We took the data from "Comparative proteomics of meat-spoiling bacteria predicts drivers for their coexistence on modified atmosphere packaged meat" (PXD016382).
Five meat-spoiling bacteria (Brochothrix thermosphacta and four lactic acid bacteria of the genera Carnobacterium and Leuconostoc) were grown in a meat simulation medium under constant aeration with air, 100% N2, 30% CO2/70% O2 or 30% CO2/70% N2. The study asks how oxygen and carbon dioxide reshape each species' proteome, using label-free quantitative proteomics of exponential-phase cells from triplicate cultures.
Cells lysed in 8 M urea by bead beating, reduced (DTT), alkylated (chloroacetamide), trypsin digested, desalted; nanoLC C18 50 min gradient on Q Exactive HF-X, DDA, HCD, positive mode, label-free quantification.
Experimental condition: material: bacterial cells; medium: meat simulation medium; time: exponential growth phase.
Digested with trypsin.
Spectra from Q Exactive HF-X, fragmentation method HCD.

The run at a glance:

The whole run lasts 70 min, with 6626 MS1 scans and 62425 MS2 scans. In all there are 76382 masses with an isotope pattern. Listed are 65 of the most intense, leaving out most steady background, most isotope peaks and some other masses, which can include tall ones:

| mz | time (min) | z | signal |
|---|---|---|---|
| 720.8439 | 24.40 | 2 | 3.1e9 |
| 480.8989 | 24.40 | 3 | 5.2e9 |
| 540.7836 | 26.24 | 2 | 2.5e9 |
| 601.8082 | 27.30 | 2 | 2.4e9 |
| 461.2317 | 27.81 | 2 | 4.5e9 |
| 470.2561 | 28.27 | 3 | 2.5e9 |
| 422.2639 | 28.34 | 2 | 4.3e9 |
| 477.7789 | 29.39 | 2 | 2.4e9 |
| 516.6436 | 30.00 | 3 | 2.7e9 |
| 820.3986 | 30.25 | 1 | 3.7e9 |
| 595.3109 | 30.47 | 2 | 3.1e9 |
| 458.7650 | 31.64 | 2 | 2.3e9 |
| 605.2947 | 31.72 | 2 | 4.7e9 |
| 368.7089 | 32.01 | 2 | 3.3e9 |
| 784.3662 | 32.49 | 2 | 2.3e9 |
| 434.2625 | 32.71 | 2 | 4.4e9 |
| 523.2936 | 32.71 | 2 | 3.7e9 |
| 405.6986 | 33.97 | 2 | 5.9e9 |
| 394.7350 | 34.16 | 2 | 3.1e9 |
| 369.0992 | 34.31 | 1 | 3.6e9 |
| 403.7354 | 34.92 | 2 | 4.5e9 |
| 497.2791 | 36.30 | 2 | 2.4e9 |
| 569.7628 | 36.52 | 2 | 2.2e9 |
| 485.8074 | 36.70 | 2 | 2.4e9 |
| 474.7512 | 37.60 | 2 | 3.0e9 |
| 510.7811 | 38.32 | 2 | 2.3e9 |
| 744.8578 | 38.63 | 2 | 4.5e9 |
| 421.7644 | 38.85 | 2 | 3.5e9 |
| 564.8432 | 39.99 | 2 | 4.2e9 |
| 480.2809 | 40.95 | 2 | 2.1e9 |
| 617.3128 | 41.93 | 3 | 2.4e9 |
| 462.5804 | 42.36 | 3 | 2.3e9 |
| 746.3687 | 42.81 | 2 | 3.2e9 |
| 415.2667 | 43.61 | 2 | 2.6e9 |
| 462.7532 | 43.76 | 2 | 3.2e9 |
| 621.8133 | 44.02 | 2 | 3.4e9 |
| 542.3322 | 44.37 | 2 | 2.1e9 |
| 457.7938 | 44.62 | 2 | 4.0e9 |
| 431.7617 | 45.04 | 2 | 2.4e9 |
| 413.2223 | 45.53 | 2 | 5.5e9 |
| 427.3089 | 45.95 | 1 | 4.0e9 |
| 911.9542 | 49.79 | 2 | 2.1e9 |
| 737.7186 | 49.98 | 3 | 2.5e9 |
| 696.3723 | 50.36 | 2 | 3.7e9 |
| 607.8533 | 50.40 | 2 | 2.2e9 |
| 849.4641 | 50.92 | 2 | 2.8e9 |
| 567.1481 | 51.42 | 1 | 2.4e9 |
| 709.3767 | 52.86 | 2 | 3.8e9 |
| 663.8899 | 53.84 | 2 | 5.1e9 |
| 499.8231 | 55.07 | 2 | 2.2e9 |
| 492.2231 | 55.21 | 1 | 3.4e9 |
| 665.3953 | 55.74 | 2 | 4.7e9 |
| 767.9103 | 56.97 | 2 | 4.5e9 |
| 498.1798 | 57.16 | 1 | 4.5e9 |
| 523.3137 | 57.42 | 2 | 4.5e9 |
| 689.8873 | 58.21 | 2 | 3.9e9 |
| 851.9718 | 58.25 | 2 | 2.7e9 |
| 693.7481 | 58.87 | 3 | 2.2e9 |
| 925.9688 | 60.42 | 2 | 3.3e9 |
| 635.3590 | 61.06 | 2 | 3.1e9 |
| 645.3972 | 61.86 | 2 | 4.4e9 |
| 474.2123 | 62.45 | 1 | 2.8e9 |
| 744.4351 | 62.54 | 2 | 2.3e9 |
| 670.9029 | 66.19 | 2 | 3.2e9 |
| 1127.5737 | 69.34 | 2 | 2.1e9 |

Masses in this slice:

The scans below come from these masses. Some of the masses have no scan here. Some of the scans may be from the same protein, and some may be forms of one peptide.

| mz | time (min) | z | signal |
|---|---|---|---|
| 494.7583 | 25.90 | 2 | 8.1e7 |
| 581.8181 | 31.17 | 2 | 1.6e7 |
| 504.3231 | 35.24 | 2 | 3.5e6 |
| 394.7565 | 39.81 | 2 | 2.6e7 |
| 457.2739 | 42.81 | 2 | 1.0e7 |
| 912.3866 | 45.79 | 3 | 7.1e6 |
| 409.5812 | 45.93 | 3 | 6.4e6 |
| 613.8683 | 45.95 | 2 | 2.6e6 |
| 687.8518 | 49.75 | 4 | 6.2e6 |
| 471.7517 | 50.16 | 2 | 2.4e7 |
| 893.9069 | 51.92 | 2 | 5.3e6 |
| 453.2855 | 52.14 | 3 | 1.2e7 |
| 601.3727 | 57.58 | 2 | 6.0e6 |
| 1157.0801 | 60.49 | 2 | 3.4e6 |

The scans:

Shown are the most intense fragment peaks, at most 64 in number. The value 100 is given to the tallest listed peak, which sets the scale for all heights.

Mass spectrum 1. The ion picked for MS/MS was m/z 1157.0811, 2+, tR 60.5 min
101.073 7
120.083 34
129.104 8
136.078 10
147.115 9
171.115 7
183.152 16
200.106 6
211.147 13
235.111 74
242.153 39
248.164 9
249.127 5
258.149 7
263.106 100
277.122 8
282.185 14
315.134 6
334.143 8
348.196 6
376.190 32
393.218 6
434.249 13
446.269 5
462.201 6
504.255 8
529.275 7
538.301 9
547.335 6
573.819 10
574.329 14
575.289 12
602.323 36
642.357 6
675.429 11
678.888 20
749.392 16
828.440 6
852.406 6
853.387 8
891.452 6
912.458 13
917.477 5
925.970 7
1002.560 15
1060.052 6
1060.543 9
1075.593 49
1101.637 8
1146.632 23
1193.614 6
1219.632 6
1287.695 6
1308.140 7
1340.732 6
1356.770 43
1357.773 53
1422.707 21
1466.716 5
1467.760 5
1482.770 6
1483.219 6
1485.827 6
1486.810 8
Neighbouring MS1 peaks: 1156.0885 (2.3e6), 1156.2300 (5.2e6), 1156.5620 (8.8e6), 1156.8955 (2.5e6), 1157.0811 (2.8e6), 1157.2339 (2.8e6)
Peak labels:
F immonium 120.083
y1-18 129.104
Y immonium 136.078
y1 147.115
b2 171.115
b3 258.149
y6 602.323
y7 749.392
b9 891.452
y8 912.458
y13 1422.707
Proposed peptides:
* GLSMAGLNFPENAVYFPEATGK | strong, 90%
Apparently also in the isolation window: DFIQANYTEYTGDDSFLEPIAPSTDKLWTK, 3+, precursor 1155.90. Ions: y2 248.164, b2 263.106, b3 376.190, y3 434.249, b4 504.255, y4 547.335, b5 575.289, y5 675.429, b7 852.406, y9 1075.593, y10 1146.632, y12 1356.770

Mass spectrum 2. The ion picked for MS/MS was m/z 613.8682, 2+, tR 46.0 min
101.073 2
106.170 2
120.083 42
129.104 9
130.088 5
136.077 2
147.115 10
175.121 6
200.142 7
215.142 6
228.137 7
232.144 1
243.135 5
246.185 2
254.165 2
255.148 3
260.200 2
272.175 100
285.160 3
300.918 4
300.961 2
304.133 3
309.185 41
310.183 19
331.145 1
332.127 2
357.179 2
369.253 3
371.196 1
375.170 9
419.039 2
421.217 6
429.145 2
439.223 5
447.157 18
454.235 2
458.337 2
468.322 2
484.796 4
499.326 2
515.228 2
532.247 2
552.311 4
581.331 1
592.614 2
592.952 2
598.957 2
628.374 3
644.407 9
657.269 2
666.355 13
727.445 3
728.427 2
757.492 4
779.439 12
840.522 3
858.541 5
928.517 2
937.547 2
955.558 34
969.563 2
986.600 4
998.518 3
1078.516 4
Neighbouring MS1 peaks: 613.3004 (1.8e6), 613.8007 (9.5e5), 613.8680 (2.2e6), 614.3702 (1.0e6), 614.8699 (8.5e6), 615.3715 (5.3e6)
Peak labels:
y1 175.121
y2-18 254.165
y2-17 255.148
y2 272.175
b5 499.326
b6 628.374
b7 727.445
b8 840.522
y8 928.517
b9-18 937.547
b9 955.558
Proposed peptides:
* KGLSLEVIDPR | very strong, 99%

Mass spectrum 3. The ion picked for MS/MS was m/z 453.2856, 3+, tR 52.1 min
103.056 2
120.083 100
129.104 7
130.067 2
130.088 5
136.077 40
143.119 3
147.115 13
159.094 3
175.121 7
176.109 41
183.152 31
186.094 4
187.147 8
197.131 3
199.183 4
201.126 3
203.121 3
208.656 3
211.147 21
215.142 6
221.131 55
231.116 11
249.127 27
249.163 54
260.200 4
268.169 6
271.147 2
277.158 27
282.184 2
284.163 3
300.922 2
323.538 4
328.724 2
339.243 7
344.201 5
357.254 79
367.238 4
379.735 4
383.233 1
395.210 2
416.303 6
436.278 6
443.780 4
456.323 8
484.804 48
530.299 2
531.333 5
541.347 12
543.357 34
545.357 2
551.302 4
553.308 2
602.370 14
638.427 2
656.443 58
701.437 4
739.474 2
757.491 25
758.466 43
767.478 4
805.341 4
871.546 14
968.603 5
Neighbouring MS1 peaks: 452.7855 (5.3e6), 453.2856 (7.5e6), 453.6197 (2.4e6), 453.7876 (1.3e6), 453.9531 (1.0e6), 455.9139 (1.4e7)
Peak labels:
Y immonium 136.077
y1 175.121
y3(2+) 208.656
a2 249.163
internal-PLG 268.169
b2 277.158
y9(3+) 323.538
internal-PLGV 367.238
y7(2+) 379.735
y3 416.303
y8(2+) 436.278
y9(2+) 484.804
y4 531.333
y10(2+) 541.347
internal-PLGVAD 553.308
y5 602.370
y6 701.437
y7 758.466
y8 871.546
y9 968.603
Proposed peptides:
* YIIPLGVADIKR | very strong, 99%
Apparently also in the isolation window: FTISVPLK, 2+, precursor 452.79. Ions: y1 147.115, b2 249.127, y2 260.200, y3 357.254, y4 456.323, y5 543.357, y6 656.443, y7 757.491

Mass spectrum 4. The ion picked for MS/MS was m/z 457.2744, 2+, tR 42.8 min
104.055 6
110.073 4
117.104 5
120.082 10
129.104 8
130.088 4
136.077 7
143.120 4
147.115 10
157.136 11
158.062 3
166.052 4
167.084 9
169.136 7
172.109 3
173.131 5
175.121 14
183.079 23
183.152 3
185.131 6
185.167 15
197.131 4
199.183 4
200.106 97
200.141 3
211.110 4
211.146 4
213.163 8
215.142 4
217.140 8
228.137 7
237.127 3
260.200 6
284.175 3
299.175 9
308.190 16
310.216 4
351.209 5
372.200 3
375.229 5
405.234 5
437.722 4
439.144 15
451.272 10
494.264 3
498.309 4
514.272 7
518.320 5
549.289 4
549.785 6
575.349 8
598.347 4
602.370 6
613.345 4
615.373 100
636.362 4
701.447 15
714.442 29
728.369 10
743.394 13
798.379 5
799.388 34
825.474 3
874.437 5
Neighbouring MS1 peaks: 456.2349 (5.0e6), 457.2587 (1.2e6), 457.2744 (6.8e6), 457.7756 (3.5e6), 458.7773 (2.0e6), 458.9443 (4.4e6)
Peak labels:
M immonium 104.055
internal-VP-28 169.136
a2 172.109
y1 175.121
b2-17 183.079
internal-PL-28 183.152
internal-LV-28 185.167
internal-VP 197.131
b2 200.106
internal-QV-28 200.141
internal-PL 211.146
internal-LV 213.163
internal-QV 228.137
b3 299.175
y5(2+) 308.190
internal-VPL 310.216
y3 405.234
y4 518.320
y5-17 598.347
y5 615.373
y6 714.442
y7-17 825.474
Proposed peptides:
* AQVPLVMR | very strong, 99%
Apparently also in the isolation window: IADVYGFK, 2+, precursor 456.75. Ions: y1 147.115, b2 185.131, y3 351.209, y4 514.272, y5 613.345, y6 728.369

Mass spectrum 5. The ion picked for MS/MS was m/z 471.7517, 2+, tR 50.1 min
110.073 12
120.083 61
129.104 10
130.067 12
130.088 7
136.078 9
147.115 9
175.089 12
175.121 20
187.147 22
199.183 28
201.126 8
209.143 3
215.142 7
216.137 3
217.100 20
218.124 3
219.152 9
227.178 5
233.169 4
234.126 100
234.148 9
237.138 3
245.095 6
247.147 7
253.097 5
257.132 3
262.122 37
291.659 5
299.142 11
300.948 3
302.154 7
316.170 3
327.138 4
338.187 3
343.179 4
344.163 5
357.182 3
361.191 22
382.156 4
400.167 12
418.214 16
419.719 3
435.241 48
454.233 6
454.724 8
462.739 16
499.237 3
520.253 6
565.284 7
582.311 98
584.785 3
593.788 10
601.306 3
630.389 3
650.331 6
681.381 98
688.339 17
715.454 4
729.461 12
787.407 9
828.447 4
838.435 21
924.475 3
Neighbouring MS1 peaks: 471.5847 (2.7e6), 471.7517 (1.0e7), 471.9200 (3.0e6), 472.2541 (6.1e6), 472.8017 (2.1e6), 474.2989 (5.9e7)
Peak labels:
F immonium 120.083
Y immonium 136.078
y1 175.121
internal-FV-28 219.152
a2 234.126
b2-17 245.095
internal-FV 247.147
b2 262.122
y4(2+) 291.659
y2 338.187
b3-18 343.179
b3-17 344.163
b3 361.191
y3-17 418.214
y3 435.241
y4-17 565.284
y4 582.311
y5 681.381
y6 828.447
Proposed peptides:
* NFVFPYR | very strong, 99%

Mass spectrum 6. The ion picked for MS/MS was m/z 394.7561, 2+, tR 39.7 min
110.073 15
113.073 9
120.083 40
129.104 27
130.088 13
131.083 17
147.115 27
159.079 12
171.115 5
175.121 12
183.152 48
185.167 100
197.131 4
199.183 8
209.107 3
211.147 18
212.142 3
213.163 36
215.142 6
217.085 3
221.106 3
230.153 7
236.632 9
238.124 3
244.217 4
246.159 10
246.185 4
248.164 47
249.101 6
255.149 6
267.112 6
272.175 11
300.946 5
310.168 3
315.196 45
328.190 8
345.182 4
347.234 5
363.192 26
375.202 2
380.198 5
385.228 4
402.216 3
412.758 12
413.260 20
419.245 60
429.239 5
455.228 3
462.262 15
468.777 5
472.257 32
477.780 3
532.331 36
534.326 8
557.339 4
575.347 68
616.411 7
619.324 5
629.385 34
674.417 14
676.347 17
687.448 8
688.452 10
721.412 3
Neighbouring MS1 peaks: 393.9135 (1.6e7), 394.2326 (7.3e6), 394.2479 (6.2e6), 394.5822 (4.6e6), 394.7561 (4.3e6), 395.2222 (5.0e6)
Peak labels: no assignments
Proposed peptides: no reliable match

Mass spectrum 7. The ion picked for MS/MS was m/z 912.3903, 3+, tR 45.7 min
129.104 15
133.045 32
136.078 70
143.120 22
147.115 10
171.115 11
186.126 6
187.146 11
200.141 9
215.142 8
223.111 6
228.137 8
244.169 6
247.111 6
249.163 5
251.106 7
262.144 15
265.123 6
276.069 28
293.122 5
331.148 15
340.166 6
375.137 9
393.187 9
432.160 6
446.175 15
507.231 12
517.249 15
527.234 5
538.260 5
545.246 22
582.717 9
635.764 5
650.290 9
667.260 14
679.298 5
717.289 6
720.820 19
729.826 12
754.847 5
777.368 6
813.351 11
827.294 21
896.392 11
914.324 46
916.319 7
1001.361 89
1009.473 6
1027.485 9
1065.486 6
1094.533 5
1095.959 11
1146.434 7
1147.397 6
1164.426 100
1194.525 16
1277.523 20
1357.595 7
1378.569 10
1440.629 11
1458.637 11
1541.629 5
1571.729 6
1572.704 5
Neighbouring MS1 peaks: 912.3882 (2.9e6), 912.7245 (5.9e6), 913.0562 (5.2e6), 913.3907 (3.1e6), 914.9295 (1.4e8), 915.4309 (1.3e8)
Peak labels:
y1-18 129.104
C(cam) immonium 133.045
Y immonium 136.078
a2 143.120
y1 147.115
b2 171.115
internal-GK 186.126
internal-TI-28 187.146
internal-TI 215.142
internal-YS-28 223.111
internal-YT-18 247.111
internal-YS 251.106
y2 262.144
internal-YT 265.123
internal-C[+57.0215]D 276.069
b3 331.148
internal-C[+57.0215]DV 375.137
y3 393.187
internal-C[+57.0215]DVG 432.160
b4 446.175
y4 507.231
a5 517.249
b5-18 527.234
b5 545.246
y9(2+) 582.717
y5 667.260
b12(2+) 679.298
b7 717.289
b13-18(2+) 720.820
b13(2+) 729.826
b14-18(2+) 777.368
y6 827.294
y7 914.324
y8 1001.361
b10 1065.486
y18(2+) 1095.959
y9-17 1147.397
y9 1164.426
b11 1194.525
y10 1277.523
b12 1357.595
y11 1378.569
b13-18 1440.629
b13 1458.637
y12 1541.629
b14 1571.729
Proposed peptides:
* GLC[+57.0215]DVGDGKYEYTIYSSC[+57.0215]C[+57.0215]NMDK | very strong, 99%

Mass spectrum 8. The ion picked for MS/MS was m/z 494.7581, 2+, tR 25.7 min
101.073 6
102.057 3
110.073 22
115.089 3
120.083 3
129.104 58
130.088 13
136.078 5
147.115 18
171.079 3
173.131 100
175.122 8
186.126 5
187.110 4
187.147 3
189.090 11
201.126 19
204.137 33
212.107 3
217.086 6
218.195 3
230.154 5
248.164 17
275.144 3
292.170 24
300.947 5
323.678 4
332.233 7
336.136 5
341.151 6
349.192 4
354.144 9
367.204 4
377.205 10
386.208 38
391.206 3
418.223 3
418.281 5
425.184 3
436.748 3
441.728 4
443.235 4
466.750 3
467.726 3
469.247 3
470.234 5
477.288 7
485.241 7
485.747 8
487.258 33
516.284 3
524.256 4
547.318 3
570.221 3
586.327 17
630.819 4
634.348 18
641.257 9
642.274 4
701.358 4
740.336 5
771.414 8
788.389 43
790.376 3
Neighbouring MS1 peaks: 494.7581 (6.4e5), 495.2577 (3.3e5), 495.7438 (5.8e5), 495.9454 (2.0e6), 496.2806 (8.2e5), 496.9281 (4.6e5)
Peak labels:
E immonium 102.057
y1-18 129.104
y1-17 130.088
y1 147.115
a2 173.131
b2 201.126
internal-PNE 341.151
y4-18 469.247
y4-17 470.234
p-18(2+) 485.747
y4 487.258
y5 586.327
y6 701.358
y7 788.389
Proposed peptides:
* TVSDVPNEK | very strong, 99%

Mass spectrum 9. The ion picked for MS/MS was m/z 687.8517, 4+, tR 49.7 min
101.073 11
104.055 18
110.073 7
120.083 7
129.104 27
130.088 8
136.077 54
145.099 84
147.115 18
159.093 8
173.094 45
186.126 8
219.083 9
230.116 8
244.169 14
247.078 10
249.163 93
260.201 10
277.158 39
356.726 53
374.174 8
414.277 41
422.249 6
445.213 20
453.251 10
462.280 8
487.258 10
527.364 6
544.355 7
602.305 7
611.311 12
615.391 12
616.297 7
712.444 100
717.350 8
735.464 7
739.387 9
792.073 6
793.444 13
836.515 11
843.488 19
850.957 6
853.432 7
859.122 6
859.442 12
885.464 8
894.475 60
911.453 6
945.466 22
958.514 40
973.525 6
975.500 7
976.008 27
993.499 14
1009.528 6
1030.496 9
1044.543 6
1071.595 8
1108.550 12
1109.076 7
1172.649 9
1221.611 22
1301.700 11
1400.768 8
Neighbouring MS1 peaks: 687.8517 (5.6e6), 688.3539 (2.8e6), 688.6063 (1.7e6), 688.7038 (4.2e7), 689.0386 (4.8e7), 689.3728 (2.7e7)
Peak labels:
Q immonium 101.073
H immonium 110.073
y1-18 129.104
y1-17 130.088
a2 145.099
y1 147.115
W immonium 159.093
b2 173.094
b3 230.116
y2 260.201
b5 374.174
y4 414.277
y5 527.364
y7 735.464
y21(3+) 739.387
y23(3+) 792.073
y8 836.515
y17(2+) 973.525
y19(2+) 1044.543
Proposed peptides:
* TAGGSGTGAAAQHSQSLENWTAHIPGLK via the M+1 peak | moderate, 70%
* TAGGSGTGAAAQHSQSLEN[+0.9840]WTAHIPGLK | very weak, 10%

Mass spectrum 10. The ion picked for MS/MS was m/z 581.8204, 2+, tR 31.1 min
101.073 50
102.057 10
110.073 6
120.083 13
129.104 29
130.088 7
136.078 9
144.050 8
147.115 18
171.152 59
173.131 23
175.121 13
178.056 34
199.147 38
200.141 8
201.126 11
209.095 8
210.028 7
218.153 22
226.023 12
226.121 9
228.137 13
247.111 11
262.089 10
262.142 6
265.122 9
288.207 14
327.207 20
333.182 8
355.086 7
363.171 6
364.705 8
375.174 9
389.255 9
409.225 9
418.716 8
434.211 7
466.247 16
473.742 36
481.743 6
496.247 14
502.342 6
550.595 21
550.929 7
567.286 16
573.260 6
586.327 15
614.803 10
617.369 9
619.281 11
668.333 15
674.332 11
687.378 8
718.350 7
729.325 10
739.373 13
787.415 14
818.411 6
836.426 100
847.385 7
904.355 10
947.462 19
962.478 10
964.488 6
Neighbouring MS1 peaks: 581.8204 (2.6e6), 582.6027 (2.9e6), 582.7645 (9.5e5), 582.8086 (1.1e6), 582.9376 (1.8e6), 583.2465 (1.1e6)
Peak labels:
Q immonium 101.073
y1-18 129.104
y1-17 130.088
Y immonium 136.078
y1 147.115
a2 171.152
b2 199.147
y2-18 200.141
y2-17 201.126
y2 218.153
internal-QP 226.121
internal-VQ 228.137
b3 327.207
y3 333.182
y8(2+) 418.716
y9-18(2+) 473.742
y4 496.247
y5 567.286
internal-PATAYD 619.281
y6 668.333
y7 739.373
y8-18 818.411
y8 836.426
y9-17 947.462
y9 964.488
Proposed peptides:
* VVQPATAYDAK | strong, 90%

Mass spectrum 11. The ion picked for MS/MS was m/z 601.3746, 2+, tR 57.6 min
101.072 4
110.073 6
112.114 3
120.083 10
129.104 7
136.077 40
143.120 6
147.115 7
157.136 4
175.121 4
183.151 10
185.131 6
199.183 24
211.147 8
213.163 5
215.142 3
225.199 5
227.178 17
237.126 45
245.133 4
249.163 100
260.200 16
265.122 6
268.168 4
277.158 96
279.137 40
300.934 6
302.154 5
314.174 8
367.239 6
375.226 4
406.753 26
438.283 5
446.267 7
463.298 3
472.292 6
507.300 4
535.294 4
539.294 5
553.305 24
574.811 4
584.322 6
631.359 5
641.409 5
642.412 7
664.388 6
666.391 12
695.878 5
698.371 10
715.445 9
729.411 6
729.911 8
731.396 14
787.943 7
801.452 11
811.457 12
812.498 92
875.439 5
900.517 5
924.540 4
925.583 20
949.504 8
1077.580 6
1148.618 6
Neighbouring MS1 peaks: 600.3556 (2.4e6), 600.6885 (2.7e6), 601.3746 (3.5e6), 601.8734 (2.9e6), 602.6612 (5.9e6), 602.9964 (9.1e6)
Relative to scan 3, this peptide measures about 156.10 Da lighter. The peaks in common include scan 3's b2. Shifted by that mass: scan 3's y3 to 260.200 (y2 here), y4 to 375.226 (y3 here), y5 to 446.267 (y4 here), y8 to 715.445 (y7 here), y9 to 812.498 (y8 here).
Peak labels:
y1-18 129.104
Y immonium 136.077
y1 147.115
internal-IP-28 183.151
internal-II-28 199.183
internal-IP 211.147
internal-II 227.178
a2 249.163
y2 260.200
internal-PLG 268.168
b2 277.158
internal-PLGV 367.239
y3 375.226
y8(2+) 406.753
y4 446.267
y9(2+) 463.298
internal-PLGVAD 553.305
y7 715.445
y8 812.498
y9 925.583
Proposed peptides:
* YIIPLGVADIK | very strong, 99%

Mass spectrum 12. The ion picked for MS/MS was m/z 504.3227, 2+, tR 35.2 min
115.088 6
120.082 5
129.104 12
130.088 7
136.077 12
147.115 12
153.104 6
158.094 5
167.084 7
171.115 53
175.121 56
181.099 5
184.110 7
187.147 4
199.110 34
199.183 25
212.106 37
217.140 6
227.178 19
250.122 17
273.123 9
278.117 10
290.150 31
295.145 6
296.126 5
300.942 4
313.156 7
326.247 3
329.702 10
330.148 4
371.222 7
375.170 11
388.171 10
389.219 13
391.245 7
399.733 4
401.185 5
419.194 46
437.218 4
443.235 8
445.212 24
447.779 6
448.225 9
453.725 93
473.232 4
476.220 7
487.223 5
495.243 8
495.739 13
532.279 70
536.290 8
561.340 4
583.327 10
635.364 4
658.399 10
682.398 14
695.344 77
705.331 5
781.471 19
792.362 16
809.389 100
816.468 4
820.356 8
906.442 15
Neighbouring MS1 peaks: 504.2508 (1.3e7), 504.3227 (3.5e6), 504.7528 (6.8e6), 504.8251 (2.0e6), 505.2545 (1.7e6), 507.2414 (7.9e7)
Peak labels:
y1-18 129.104
y1-17 130.088
y1 147.115
a2 199.183
b2 227.178
b3 326.247
y8(2+) 447.779
y5 583.327
y6 682.398
y7 781.471
Proposed peptides:
* LLVVHEAVK | strong, 90%
Apparently also in the isolation window: TPNYLEDR, 2+, precursor 504.25. Ions: y1 175.121, b2 199.110, y2 290.150, b3 313.156, y3 419.194, b4 476.220, y4 532.279, y5 695.344, y6 809.389, y7 906.442

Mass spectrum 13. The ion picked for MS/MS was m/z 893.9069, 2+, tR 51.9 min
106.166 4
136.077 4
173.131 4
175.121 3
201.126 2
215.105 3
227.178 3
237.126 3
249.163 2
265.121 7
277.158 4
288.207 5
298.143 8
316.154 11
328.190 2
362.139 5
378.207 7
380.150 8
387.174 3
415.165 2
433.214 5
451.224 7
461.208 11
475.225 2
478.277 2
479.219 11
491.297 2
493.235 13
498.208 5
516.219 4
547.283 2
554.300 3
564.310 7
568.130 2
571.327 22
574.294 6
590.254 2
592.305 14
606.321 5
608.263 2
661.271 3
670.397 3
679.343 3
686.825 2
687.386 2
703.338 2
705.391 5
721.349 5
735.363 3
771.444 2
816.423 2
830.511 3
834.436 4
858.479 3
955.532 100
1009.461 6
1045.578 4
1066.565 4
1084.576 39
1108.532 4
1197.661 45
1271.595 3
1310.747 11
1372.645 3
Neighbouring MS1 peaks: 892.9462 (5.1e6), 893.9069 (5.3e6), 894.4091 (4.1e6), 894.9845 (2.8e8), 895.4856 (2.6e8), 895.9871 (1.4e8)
Peak labels:
Y immonium 136.077
y1 175.121
a4 387.174
b4 415.165
b5-18 498.208
b5 516.219
b6-18 661.271
y5 679.343
y11(2+) 686.825
y8 1009.461
y9 1108.532
y10 1271.595
y11 1372.645
Proposed peptides:
* C[+39.9949]TAVTYVTNDHYFGR | very weak, 35%

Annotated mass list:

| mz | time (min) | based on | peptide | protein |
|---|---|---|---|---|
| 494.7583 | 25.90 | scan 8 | TVSDVPNEK | Alpha-ketoacid dehydrogenase subunit beta (A0AAW9JZJ1) |
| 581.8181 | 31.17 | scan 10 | VVQPATAYDAK | Alpha-ketoacid dehydrogenase subunit beta (A0AAW9JZJ1) |
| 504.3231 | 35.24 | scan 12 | LLVVHEAVK | Alpha-ketoacid dehydrogenase subunit beta (A0AAW9JZJ1) |
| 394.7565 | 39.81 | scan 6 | unknown | - |
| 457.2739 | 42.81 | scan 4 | AQVPLVMR | Alpha-ketoacid dehydrogenase subunit beta (A0AAW9JZJ1) |
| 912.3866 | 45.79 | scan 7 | GLC[+57.0215]DVGDGKYEYTIYSSC[+57.0215]C[+57.0215]NMDK | bsh |
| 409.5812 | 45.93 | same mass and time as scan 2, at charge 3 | KGLSLEVIDPR | Alpha-ketoacid dehydrogenase subunit beta (A0AAW9JZJ1) |
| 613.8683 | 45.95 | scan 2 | KGLSLEVIDPR | Alpha-ketoacid dehydrogenase subunit beta (A0AAW9JZJ1) |
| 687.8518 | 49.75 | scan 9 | TAGGSGTGAAAQHSQSLENWTAHIPGLK via the M+1 peak (uncertain) | Alpha-ketoacid dehydrogenase subunit beta (A0AAW9JZJ1), if the peptide is right |
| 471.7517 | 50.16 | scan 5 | NFVFPYR | bsh |
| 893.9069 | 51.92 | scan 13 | C[+39.9949]TAVTYVTNDHYFGR (only a guess) | bsh, if the peptide is right |
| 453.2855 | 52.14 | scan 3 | YIIPLGVADIKR | Alpha-ketoacid dehydrogenase subunit beta (A0AAW9JZJ1) |
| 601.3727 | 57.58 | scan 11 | YIIPLGVADIK | Alpha-ketoacid dehydrogenase subunit beta (A0AAW9JZJ1) |
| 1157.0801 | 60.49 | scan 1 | GLSMAGLNFPENAVYFPEATGK | bsh |

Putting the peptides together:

- Scans 1, 5 and 7: 3 peptides of choloylglycine hydrolase (bsh, A0AAW9JR58). These scans cover residues 34-40, 72-93 and 259-281 of its 324 residues. Scan 13 may belong here too.
- Scans 2, 3, 4, 8, 10, 11 and 12: 7 peptides of Alpha-ketoacid dehydrogenase subunit beta (RAK27_09515, A0AAW9JZJ1). These scans cover residues 109-116, 145-155, 179-199, 226-236 and 256-264 of its 332 residues. Scan 9 may belong here too.